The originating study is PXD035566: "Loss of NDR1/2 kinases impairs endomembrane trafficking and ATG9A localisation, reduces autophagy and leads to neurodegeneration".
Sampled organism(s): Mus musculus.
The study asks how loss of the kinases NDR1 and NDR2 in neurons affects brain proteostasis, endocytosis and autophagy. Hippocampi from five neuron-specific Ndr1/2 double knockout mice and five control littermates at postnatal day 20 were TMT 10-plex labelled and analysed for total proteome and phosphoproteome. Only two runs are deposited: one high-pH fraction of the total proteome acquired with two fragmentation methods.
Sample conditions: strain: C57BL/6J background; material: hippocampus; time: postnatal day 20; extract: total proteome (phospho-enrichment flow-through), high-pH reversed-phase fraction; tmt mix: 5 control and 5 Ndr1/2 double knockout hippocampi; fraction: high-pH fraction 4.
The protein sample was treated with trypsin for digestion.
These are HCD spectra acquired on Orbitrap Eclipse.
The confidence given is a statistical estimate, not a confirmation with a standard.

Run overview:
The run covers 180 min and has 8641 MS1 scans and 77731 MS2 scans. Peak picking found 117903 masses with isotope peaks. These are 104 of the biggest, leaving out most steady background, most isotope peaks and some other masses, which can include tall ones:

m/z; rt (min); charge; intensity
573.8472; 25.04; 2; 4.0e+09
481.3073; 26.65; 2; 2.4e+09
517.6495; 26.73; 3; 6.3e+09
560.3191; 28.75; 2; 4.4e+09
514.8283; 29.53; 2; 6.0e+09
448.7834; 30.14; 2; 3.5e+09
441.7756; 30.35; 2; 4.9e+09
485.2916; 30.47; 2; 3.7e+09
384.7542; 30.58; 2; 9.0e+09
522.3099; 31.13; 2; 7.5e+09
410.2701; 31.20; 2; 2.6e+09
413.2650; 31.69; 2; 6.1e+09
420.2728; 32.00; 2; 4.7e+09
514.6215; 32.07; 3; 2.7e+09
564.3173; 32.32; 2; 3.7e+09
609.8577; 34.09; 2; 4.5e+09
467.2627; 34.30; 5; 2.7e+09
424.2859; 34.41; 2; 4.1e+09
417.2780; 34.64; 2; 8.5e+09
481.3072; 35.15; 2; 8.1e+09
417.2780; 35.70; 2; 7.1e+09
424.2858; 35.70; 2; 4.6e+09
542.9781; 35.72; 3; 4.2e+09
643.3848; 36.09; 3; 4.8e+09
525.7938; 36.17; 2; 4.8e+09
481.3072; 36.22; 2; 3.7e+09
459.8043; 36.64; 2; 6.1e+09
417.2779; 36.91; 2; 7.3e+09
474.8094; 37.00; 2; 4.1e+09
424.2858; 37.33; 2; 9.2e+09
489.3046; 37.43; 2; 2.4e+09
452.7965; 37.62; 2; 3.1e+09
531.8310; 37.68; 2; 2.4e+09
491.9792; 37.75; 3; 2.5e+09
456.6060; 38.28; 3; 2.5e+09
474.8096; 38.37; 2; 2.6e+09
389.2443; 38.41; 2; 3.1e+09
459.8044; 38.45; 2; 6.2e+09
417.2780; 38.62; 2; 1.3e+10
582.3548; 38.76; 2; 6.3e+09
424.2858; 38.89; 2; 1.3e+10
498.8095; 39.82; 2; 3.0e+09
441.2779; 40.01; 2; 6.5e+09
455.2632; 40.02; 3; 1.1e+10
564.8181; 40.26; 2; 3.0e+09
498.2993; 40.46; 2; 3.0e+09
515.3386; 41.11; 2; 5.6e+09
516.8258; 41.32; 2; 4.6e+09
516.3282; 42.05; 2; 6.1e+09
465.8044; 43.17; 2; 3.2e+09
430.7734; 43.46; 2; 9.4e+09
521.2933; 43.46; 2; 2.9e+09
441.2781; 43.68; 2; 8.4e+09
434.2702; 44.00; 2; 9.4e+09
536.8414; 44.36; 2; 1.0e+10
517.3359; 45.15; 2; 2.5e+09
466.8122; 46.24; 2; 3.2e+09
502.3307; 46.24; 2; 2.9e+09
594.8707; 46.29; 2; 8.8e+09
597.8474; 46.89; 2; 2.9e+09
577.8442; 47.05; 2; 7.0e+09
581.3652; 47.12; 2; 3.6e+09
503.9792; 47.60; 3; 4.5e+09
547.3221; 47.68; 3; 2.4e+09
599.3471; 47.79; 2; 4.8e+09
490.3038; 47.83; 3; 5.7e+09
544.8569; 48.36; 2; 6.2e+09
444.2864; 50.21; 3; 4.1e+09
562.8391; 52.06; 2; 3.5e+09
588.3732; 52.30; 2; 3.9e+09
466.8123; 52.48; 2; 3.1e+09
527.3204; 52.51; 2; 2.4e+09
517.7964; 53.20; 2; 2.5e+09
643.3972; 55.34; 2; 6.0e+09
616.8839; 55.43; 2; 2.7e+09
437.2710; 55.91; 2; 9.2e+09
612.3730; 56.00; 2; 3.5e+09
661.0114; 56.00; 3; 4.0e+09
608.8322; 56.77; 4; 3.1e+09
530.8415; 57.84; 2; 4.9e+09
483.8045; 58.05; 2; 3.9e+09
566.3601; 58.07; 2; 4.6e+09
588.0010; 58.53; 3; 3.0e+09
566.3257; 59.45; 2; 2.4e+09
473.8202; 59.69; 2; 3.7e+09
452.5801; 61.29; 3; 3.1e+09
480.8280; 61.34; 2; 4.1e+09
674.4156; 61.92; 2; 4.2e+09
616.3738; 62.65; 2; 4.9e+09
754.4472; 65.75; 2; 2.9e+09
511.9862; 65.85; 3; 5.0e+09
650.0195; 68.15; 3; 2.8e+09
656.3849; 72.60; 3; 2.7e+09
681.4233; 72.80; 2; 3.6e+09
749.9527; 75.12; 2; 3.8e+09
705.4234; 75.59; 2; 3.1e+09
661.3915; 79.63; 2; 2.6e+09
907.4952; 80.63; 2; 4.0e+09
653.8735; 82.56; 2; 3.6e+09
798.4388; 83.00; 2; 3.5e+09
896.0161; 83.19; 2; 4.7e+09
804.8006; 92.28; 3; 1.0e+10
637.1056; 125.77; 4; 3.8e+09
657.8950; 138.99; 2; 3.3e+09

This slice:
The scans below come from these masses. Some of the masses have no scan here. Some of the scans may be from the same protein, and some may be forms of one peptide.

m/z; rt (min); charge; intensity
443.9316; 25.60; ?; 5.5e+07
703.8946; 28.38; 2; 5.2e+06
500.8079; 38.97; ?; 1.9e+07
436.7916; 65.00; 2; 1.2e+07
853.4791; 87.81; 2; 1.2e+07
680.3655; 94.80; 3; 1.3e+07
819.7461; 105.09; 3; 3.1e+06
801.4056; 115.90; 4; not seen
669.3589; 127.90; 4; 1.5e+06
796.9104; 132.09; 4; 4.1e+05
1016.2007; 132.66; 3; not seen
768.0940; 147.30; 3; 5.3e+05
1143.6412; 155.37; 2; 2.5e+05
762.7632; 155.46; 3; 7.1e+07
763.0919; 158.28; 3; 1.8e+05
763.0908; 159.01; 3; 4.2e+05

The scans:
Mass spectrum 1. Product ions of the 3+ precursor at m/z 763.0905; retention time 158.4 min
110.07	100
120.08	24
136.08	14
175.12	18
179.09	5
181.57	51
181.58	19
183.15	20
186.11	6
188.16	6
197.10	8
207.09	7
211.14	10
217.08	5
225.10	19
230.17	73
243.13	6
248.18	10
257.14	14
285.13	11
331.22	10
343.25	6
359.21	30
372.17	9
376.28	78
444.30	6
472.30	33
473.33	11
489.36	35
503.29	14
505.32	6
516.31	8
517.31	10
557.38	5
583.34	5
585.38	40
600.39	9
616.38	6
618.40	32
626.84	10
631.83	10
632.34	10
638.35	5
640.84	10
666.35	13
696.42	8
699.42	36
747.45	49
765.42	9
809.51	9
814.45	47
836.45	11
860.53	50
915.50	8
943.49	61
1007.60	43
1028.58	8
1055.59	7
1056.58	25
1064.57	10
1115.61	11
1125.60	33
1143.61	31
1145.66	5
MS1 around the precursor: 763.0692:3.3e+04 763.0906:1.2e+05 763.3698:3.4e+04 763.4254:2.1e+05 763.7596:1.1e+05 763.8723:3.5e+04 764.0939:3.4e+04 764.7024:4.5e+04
Peak annotations: y1 +K[+229.1629] (376.28) | y2 +I (489.36) | y3 +E (618.40) | y4 +E (747.45) | y5 +L (860.53) | y6 +F (1007.60) | b1 +[+229.1629]-E (359.21) | b2 +L (472.30) | b3 +I (585.38) | b4 +N (699.42) | b5 +N[+0.9840] (814.45) | b6 +E (943.49) | b7 +L (1056.58) | b8 +S (1143.61) | b9 2+ +H (640.84) | y3-H2O (600.39) | b8-H2O (1125.60) | b9-H2O 2+ (631.83) | a1 (331.22) | a2 (444.30) | a3 (557.38) | a6 (915.50) | a7 (1028.58) | a8 (1115.61) | SH-CO internal (197.10) | SH-H2O internal (207.09) | SH internal (225.10) | EL internal (243.13) | HF-CO internal (257.14) | HF internal (285.13) | SHF internal (372.17) | imm(H) (110.07) | imm(F) (120.08) | intact tag (230.17) | b9-H2O 2+ 13C (632.34)
Putative peptide: [+229.1629]-ELINN[+0.9840]ELSHFLEEIK[+229.1629] (prob. 98%)
Source protein: Protein S100-B (S100b, P50114)

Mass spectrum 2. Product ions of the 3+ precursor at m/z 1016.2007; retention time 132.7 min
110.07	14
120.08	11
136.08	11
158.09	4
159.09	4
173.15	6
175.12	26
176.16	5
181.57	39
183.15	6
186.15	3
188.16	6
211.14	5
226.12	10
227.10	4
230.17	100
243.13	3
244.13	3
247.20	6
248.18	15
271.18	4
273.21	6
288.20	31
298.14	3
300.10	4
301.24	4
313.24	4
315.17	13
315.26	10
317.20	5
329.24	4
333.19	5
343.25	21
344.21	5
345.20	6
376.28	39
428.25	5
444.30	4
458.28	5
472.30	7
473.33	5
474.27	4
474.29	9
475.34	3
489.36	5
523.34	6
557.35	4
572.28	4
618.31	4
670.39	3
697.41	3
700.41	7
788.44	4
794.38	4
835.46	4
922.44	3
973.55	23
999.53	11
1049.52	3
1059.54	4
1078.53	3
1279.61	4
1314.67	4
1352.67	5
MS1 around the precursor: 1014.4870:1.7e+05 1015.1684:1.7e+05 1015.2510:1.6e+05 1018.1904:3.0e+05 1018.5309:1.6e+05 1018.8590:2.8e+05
Peak annotations: y1 +R (175.12) | y3 +GT (333.19) | y8 (794.38) | y9 +Q (922.44) | y11 +GV (1078.53) | b1 +[+229.1629]-L (343.25) | b2 +M (474.29) | b9 2+ (670.39) | y1-NH3 (158.09) | a1 (315.26) | imm(F) (120.08) | intact tag (230.17)
Putative peptide: [+229.1629]-LMPLLRQEELESVEAGVQGGAFEGTR with an M+1 precursor (prob. 90%)
Source protein: EH domain-containing protein 2 (Ehd2, Q8BH64)

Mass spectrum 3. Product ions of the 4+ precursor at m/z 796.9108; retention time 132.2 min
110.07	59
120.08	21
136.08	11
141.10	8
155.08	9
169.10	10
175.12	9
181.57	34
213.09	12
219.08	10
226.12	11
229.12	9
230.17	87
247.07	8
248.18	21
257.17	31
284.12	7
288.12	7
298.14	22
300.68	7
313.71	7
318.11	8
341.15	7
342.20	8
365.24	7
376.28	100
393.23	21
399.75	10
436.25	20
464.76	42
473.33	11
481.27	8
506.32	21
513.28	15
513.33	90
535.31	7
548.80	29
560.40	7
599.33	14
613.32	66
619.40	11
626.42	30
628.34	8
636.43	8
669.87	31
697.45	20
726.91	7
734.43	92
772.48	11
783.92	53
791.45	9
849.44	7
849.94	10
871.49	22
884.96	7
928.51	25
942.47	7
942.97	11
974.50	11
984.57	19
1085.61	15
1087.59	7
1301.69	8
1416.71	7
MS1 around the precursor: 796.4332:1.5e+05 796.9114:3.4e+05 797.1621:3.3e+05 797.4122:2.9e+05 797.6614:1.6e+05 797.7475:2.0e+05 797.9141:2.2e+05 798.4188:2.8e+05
Peak annotations: y1 +K[+229.1629] (376.28) | y2 +H (513.33) | y2 2+ (257.17) | y3 +L (626.42) | y3 2+ (313.71) | y4 +A (697.45) | y5 2+ +T (399.75) | y7 +GE (984.57) | y8 +T (1085.61) | y10 +SE (1301.69) | y11 +D (1416.71) | b1 +[+229.1629]-Y (393.23) | b2 +I (506.32) | b3 +L (619.40) | b4 +D (734.43) | b5 +H (871.49) | b5 2+ (436.25) | b6 +G (928.51) | b6 2+ (464.76) | b7 2+ +P (513.28) | b8 2+ +A (548.80) | b9 2+ +E (613.32) | b10 2+ +L (669.87) | b12 2+ +LD (783.92) | b13 2+ +M (849.44) | b14 2+ +A (884.96) | b15 2+ +D (942.47) | a1 (365.24) | PA-CO internal (141.10) | GP internal (155.08) | PA internal (169.10) | DM-CO internal (219.08) | GPA internal (226.12) | LD internal (229.12) | DM internal (247.07) | ETG internal (288.12) | PAE internal (298.14) | DMA internal (318.11) | ILD internal (342.20) | imm(H) (110.07) | imm(Y) (136.08) | intact tag (230.17) | b13 2+ 13C (849.94) | b15 2+ 13C (942.97)
Putative peptide: [+229.1629]-YILDHGPAELLDMADSETGETALHK[+229.1629] (prob. 99%)
Source protein: Diacylglycerol kinase iota (Dgki, D3YWQ0)

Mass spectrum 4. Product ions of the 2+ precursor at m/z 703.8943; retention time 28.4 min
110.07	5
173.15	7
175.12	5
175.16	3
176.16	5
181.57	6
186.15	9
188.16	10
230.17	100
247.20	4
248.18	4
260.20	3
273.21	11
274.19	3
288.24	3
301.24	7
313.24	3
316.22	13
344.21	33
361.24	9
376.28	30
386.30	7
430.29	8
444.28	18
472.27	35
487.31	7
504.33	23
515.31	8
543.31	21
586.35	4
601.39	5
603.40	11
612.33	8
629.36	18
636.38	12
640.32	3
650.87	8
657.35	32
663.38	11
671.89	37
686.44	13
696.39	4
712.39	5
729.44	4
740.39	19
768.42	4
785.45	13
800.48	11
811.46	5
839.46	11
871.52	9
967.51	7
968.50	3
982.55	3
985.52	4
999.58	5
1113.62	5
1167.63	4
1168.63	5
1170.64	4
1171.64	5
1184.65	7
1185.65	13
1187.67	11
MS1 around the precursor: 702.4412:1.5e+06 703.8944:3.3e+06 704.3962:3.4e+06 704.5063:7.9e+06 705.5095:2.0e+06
Peak annotations: y1 +K[+229.1629] (376.28) | y2 +Q (504.33) | y3 +V (603.40) | b1 +[+229.1629]-N (344.21) | b2 +Q (472.27) | b3 +A (543.31) | b4 +N (657.35) | y2-NH3 (487.31) | y4-CH4SO (686.44) | y5-CH4SO (800.48) | y6-CH4SO (871.52) | y7-CH4SO (999.58) | b4-NH3 (640.32) | b5-CH4SO (740.39) | b6-CH4SO (839.46) | b7-CH4SO (967.51) | a1 (316.22) | a2 (444.28) | a3 (515.31) | a4 (629.36) | p-CH4SO 2+ (671.89) | intact tag (230.17)
Putative peptide: [+229.1629]-NQANM[+15.9949]VQK[+229.1629] (prob. 99%)
Source protein: Diacylglycerol kinase iota (Dgki, D3YWQ0)

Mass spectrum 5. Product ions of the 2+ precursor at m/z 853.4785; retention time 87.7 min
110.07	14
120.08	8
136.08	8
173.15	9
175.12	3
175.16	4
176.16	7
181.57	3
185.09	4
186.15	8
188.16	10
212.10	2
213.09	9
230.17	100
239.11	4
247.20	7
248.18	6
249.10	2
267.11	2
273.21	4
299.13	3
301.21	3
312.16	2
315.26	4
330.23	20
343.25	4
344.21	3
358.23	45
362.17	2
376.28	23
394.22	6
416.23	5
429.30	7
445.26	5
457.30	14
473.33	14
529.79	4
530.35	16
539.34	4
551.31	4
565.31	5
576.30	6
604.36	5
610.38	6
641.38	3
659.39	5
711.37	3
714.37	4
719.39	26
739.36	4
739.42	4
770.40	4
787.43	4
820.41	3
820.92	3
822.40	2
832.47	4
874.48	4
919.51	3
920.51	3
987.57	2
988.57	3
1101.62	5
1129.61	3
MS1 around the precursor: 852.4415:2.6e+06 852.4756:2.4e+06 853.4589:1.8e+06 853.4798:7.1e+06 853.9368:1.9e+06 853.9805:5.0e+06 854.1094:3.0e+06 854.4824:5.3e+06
Peak annotations: y1 +K[+229.1629] (376.28) | y2 +P (473.33) | y3 +G (530.35) | y4 +E (659.39) | y6 +SQ (874.48) | y7 +L (987.57) | b1 +[+229.1629]-Q (358.23) | b2 +V (457.30) | b3 +F (604.36) | b4 +D (719.39) | b5 +L (832.47) | b6 +S (919.51) | y4-H2O (641.38) | a1 (330.23) | a2 (429.30) | VFD internal (362.17) | imm(F) (120.08) | intact tag (230.17) | b6 13C (920.51) | y7 13C (988.57)
Putative peptide: [+229.1629]-QVFDLSQEGPK[+229.1629] (prob. 99%)
Source protein: Diacylglycerol kinase iota (Dgki, D3YWQ0)

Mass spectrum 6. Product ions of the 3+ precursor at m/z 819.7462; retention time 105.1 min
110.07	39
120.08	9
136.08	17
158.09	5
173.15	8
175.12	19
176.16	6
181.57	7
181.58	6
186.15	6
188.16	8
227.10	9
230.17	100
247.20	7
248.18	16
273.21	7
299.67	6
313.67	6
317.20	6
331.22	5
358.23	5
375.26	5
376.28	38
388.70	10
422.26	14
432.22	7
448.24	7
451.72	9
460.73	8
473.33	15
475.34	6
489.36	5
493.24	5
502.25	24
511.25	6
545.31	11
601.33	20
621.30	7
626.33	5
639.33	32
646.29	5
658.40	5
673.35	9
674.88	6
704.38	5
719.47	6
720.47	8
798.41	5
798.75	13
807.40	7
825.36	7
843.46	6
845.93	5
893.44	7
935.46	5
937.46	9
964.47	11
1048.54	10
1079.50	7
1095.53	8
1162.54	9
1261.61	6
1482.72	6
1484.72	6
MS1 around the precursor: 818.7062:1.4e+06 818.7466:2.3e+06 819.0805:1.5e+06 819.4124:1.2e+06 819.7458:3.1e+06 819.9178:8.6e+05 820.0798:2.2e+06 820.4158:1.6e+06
Peak annotations: y1 +R (175.12) | y6 (621.30) | y8 +SV (807.40) | y9 +Q (935.46) | y10 +L (1048.54) | y1-NH3 (158.09) | b4-CH4SO (704.38) | p-CH4SO 3+ (798.41) | imm(Y) (136.08) | intact tag (230.17) | p-CH4SO 3+ 13C (798.75)
Putative peptide: [+229.1629]-M[+15.9949]YIDRLQEDLQSVSSGSQR (prob. 90%)
Source protein: Diacylglycerol kinase iota (Dgki, D3YWQ0)

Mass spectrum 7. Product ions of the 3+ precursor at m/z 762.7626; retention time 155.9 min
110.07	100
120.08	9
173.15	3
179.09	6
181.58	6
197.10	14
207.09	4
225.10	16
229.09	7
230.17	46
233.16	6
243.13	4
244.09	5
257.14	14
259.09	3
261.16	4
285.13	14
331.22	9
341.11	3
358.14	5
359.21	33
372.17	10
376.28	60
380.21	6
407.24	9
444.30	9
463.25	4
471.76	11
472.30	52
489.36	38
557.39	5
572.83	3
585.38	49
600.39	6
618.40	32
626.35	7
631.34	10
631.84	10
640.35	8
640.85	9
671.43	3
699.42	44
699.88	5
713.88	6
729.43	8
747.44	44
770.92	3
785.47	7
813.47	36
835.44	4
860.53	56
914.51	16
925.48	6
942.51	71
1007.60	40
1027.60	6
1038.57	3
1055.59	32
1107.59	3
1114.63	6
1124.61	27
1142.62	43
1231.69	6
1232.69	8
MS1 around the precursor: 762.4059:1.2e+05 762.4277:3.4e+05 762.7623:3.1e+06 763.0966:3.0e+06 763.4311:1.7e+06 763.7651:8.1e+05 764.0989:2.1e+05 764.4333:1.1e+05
Compared with scan 1, this peptide measures about 0.98 Da lighter. Recurring here: scan 1's b3, b4, y1, y2, y3, y4, y5 and y6. Moved by the same mass, divided by the ion's charge: scan 1's b5 to 813.47, b6 to 942.51, b7 to 1055.59, b8 to 1142.62, b9 2+ to 640.35.
Peak annotations: y1 +K[+229.1629] (376.28) | y2 +I (489.36) | y3 +E (618.40) | y4 +E (747.44) | y5 +L (860.53) | y6 +F (1007.60) | y7 2+ +H (572.83) | y8 +S (1231.69) | b1 +[+229.1629]-E (359.21) | b2 +L (472.30) | b3 +I (585.38) | b4 +N (699.42) | b5 +N (813.47) | b6 +E (942.51) | b7 +L (1055.59) | b8 +S (1142.62) | b9 2+ +H (640.35) | b10 2+ +F (713.88) | y3-H2O (600.39) | y4-H2O (729.43) | b6-NH3 (925.48) | b7-NH3 (1038.57) | b8-H2O (1124.61) | b9-H2O 2+ (631.34) | a1 (331.22) | a2 (444.30) | a3 (557.39) | a4 (671.43) | a5 (785.47) | a6 (914.51) | a7 (1027.60) | a8 (1114.63) | SH-CO internal (197.10) | SH-H2O internal (207.09) | SH internal (225.10) | NN internal (229.09) | FL-CO internal (233.16) | EL internal (243.13) | NE internal (244.09) | HF-CO internal (257.14) | EE internal (259.09) | FL internal (261.16) | HF internal (285.13) | NNE internal (358.14) | SHF internal (372.17) | imm(H) (110.07) | imm(F) (120.08) | intact tag (230.17) | b9-H2O 2+ 13C (631.84) | b9 2+ 13C (640.85) | y8 13C (1232.69)
Putative peptide: [+229.1629]-ELINNELSHFLEEIK[+229.1629] (prob. 99%)
Source protein: Protein S100-B (S100b, P50114)

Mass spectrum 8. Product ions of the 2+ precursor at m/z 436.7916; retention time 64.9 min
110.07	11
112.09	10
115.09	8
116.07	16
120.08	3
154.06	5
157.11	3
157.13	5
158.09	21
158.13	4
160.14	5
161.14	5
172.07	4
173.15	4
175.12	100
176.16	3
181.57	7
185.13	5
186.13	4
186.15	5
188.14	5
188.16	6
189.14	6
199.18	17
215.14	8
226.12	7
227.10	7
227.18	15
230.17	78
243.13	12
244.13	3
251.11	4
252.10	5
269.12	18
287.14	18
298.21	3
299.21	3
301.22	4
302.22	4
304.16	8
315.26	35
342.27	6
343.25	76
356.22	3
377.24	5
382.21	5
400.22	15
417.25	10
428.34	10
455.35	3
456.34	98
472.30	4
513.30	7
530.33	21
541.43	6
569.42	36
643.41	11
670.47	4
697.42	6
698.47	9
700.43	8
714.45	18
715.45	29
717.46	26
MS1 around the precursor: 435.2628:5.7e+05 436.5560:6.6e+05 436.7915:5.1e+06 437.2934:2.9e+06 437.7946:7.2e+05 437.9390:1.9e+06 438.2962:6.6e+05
Peak annotations: no assignments
Putative peptide: unidentified

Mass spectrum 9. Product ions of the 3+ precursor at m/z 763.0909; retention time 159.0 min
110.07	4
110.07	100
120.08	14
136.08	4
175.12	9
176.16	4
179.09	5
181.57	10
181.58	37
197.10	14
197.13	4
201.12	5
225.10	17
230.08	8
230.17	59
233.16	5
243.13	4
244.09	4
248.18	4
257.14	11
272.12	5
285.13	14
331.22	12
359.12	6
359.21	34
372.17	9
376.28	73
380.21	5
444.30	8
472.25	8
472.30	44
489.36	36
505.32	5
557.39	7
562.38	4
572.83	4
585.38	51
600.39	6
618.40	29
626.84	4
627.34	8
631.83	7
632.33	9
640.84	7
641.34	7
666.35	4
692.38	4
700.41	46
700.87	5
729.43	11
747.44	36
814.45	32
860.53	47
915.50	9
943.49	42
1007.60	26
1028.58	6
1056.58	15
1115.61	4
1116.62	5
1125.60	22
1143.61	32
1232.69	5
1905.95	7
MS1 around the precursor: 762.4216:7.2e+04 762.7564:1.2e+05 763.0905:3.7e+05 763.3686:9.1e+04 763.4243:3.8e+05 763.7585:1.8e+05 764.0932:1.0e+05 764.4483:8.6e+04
Same precursor as scan 1. A modification may sit on another residue here, which would move the fragments between the two sites. Shared peaks include scan 1's b8, b9 2+, y1, y2, y3, y4, y5 and y6.
Peak annotations: y1 +K[+229.1629] (376.28) | y2 +I (489.36) | y3 +E (618.40) | y4 +E (747.44) | y5 +L (860.53) | y6 +F (1007.60) | y7 2+ +H (572.83) | b1 +[+229.1629]-E (359.21) | b2 +L (472.30) | b3 +I (585.38) | b4 +N[+0.9840] (700.41) | b5 +N (814.45) | b6 +E (943.49) | b7 +L (1056.58) | b8 +S (1143.61) | b9 2+ +H (640.84) | y3-H2O (600.39) | y4-H2O (729.43) | b8-H2O (1125.60) | b9-H2O 2+ (631.83) | a1 (331.22) | a2 (444.30) | a3 (557.39) | a6 (915.50) | a7 (1028.58) | a8 (1115.61) | SH-CO internal (197.10) | LS internal (201.12) | SH internal (225.10) | N[+0.9840]N internal (230.08) | EL internal (243.13) | NE internal (244.09) | HF-CO internal (257.14) | HF internal (285.13) | N[+0.9840]NE internal (359.12) | SHF internal (372.17) | imm(H) (110.07) | imm(F) (120.08) | intact tag (230.17) | b9-H2O 2+ 13C (632.33) | b9 2+ 13C (641.34) | a8 13C (1116.62)
Putative peptide: [+229.1629]-ELIN[+0.9840]NELSHFLEEIK[+229.1629] (prob. 98%)
Source protein: Protein S100-B (S100b, P50114)

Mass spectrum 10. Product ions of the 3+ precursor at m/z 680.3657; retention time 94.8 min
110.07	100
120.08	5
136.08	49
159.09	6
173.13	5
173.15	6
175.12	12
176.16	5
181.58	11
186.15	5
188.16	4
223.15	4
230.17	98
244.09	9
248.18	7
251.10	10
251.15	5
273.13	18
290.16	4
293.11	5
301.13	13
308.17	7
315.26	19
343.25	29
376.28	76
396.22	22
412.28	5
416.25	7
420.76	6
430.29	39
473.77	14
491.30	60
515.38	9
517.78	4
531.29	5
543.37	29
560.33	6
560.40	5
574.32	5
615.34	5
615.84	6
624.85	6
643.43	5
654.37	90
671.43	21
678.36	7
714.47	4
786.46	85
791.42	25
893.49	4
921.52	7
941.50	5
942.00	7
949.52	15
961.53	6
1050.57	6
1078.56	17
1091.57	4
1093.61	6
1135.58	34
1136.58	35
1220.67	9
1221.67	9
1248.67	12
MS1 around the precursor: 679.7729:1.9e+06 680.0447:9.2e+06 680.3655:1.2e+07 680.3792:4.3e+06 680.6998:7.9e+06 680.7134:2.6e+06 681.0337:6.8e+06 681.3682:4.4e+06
Peak annotations: y1 +K[+229.1629] (376.28) | y2 +D (491.30) | y3 +Y (654.37) | y4 +H (791.42) | y4 2+ (396.22) | y6 +GL (961.53) | b1 +[+229.1629]-I (343.25) | b2 +S (430.29) | b3 +L (543.37) | b4 +Q (671.43) | b5 +D (786.46) | b6 +Y (949.52) | b7 +E (1078.56) | b8 +G (1135.58) | b9 +L (1248.67) | b2-H2O (412.28) | a1 (315.26) | a3 (515.38) | a4 (643.43) | a6 (921.52) | a7 (1050.57) | a9 (1220.67) | LH-CO internal (223.15) | QD internal (244.09) | LH internal (251.15) | HY-CO internal (273.13) | YE internal (293.11) | HY internal (301.13) | GLH internal (308.17) | imm(H) (110.07) | imm(Y) (136.08) | intact tag (230.17) | b8 13C (1136.58) | a9 13C (1221.67)
Putative peptide: [+229.1629]-ISLQDYEGLHYDK[+229.1629] (prob. 99%)
Source protein: Diacylglycerol kinase iota (Dgki, D3YWQ0)

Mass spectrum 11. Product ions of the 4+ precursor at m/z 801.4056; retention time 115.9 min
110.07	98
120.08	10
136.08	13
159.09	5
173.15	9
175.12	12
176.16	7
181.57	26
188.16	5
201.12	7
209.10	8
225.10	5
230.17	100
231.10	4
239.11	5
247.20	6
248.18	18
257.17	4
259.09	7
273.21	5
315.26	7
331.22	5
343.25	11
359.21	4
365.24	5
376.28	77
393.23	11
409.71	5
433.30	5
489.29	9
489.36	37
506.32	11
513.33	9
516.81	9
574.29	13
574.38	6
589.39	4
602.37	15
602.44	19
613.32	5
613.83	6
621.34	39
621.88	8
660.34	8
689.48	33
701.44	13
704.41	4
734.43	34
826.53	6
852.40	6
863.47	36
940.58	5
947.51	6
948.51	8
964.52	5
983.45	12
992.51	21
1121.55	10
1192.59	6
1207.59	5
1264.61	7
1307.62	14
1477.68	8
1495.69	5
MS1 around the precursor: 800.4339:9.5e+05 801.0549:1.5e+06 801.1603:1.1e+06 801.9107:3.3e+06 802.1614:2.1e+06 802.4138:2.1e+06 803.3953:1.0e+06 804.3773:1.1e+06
Peak annotations: y1 +K[+229.1629] (376.28) | y2 +H (513.33) | y2 2+ (257.17) | b1 +[+229.1629]-Y (393.23) | b2 +I (506.32) | b4 +LD (734.43) | b9 2+ (613.32) | a1 (365.24) | imm(H) (110.07) | imm(Y) (136.08) | intact tag (230.17) | b9 2+ 13C (613.83)
Putative peptide: [+229.1629]-YILDHGPAELLDM[+15.9949]ADSETGETALHK[+229.1629] with an M+2 precursor (prob. 30%) / another sequence or form (prob. 70%)
Source protein: Diacylglycerol kinase iota (Dgki, D3YWQ0), if the peptide is right

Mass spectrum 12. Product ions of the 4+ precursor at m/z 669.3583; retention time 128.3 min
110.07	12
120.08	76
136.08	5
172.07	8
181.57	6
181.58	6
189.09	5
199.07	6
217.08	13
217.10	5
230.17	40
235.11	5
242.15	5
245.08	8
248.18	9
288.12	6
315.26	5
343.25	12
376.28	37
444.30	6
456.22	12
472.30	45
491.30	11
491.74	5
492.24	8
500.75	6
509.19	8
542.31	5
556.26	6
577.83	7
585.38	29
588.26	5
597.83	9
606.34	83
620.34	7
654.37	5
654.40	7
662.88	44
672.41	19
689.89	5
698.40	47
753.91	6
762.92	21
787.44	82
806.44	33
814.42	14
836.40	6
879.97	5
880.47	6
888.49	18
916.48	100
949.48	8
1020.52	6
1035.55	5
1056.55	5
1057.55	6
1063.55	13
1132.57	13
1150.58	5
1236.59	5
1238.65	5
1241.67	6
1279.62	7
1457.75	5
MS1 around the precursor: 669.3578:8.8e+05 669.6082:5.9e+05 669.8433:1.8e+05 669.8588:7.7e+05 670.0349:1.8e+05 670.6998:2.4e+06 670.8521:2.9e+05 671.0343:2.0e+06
Peak annotations: y1 +K[+229.1629] (376.28) | y2 +D (491.30) | y3 +E (620.34) | y5 +GH (814.42) | y7 2+ +LR (542.31) | y8 2+ +A (577.83) | y9 2+ +G (606.34) | y10 2+ +I (662.88) | y11 2+ +A (698.40) | y12 2+ +E (762.92) | y13 2+ +S (806.44) | y14 2+ +F (879.97) | b1 +[+229.1629]-L (343.25) | b2 +E (472.30) | b3 +I (585.38) | b4 +S (672.41) | b5 +D (787.44) | b6 +E (916.48) | b7 +F (1063.55) | b8 +S (1150.58) | b9 +E (1279.62) | y9-NH3 2+ (597.83) | y10-NH3 2+ (654.37) | y11-NH3 2+ (689.89) | y12-H2O 2+ (753.91) | b4-H2O (654.40) | b8-H2O (1132.57) | a1 (315.26) | a2 (444.30) | a6 (888.49) | a7 (1035.55) | SE-CO internal (189.09) | SE-H2O internal (199.07) | SE internal (217.08) | FS-H2O internal (217.10) | FS internal (235.11) | AIG internal (242.15) | DE internal (245.08) | SEA internal (288.12) | imm(H) (110.07) | imm(F) (120.08) | intact tag (230.17) | y14 2+ 13C (880.47)
Putative peptide: [+229.1629]-LEISDEFSEAIGALRGHEDK[+229.1629] (prob. 99%)
Source protein: EH domain-containing protein 2 (Ehd2, Q8BH64)

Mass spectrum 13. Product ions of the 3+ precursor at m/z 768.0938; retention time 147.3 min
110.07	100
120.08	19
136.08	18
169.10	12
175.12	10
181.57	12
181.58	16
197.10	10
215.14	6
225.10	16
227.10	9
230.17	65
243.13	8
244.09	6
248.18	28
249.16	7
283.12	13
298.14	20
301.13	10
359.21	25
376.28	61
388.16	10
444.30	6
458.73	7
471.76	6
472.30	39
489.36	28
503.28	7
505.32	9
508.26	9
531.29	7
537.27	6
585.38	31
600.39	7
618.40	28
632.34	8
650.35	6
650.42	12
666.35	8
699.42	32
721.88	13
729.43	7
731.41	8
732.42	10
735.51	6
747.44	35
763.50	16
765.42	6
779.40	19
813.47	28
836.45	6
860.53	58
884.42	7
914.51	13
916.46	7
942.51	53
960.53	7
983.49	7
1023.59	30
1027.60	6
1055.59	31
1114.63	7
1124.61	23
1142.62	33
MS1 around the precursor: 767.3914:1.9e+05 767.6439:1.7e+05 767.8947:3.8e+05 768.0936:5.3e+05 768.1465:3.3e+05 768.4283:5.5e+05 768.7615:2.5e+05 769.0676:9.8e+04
Peak annotations: y1 +K[+229.1629] (376.28) | y2 +I (489.36) | y3 +E (618.40) | y4 +E (747.44) | y5 +L (860.53) | b1 +[+229.1629]-E (359.21) | b2 +L (472.30) | b3 +I (585.38) | b4 +N (699.42) | b5 +N (813.47) | b6 +E (942.51) | b7 +L (1055.59) | b8 +S (1142.62) | b10 2+ +H[+15.9949]F (721.88) | y3-H2O (600.39) | y4-H2O (729.43) | b8-H2O (1124.61) | a2 (444.30) | a6 (914.51) | a7 (1027.60) | a8 (1114.63) | EL-CO internal (215.14) | EL internal (243.13) | NE internal (244.09) | H[+15.9949]F internal (301.13) | SH[+15.9949]F internal (388.16) | imm(H) (110.07) | imm(F) (120.08) | intact tag (230.17)
Putative peptide: [+229.1629]-ELINNELSH[+15.9949]FLEEIK[+229.1629] (prob. 40%) / another sequence or form (prob. 60%)
Source protein: Protein S100-B (S100b, P50114), if the peptide is right

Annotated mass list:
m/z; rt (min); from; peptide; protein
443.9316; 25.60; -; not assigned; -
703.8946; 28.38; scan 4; [+229.1629]-NQANM[+15.9949]VQK[+229.1629]; Dgki
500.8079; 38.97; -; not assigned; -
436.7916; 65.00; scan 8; not assigned; -
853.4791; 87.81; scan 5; [+229.1629]-QVFDLSQEGPK[+229.1629]; Dgki
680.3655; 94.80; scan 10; [+229.1629]-ISLQDYEGLHYDK[+229.1629]; Dgki
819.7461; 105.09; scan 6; [+229.1629]-M[+15.9949]YIDRLQEDLQSVSSGSQR; Dgki
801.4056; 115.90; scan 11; [+229.1629]-YILDHGPAELLDM[+15.9949]ADSETGETALHK[+229.1629] with an M+2 precursor (only a guess); Dgki, if the peptide is right
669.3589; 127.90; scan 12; [+229.1629]-LEISDEFSEAIGALRGHEDK[+229.1629]; Ehd2
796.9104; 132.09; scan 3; [+229.1629]-YILDHGPAELLDMADSETGETALHK[+229.1629]; Dgki
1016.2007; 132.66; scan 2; [+229.1629]-LMPLLRQEELESVEAGVQGGAFEGTR with an M+1 precursor; Ehd2
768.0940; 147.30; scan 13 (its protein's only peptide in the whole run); [+229.1629]-ELINNELSH[+15.9949]FLEEIK[+229.1629] (only a guess); S100b, if the peptide is right (rests on one peptide)
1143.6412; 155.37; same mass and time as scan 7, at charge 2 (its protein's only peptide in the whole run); [+229.1629]-ELINNELSHFLEEIK[+229.1629]; S100b (rests on one peptide)
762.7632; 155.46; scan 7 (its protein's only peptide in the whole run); [+229.1629]-ELINNELSHFLEEIK[+229.1629]; S100b (rests on one peptide)
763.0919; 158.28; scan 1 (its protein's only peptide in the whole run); [+229.1629]-ELINN[+0.9840]ELSHFLEEIK[+229.1629]; S100b (rests on one peptide)
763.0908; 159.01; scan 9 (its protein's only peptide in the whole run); [+229.1629]-ELIN[+0.9840]NELSHFLEEIK[+229.1629]; S100b (rests on one peptide)

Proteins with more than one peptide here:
- Scans 2 and 12: 2 peptides of EH domain-containing protein 2 (Ehd2, Q8BH64). These scans cover residues 194-213 and 393-418 of its 543 residues.
- Scans 3, 4, 5, 6 and 10: 5 peptides of Diacylglycerol kinase iota (Dgki, D3YWQ0). These scans cover residues 400-410, 692-699, 726-738, 764-782 and 962-986 of its 1050 residues. Scan 11 may belong here too.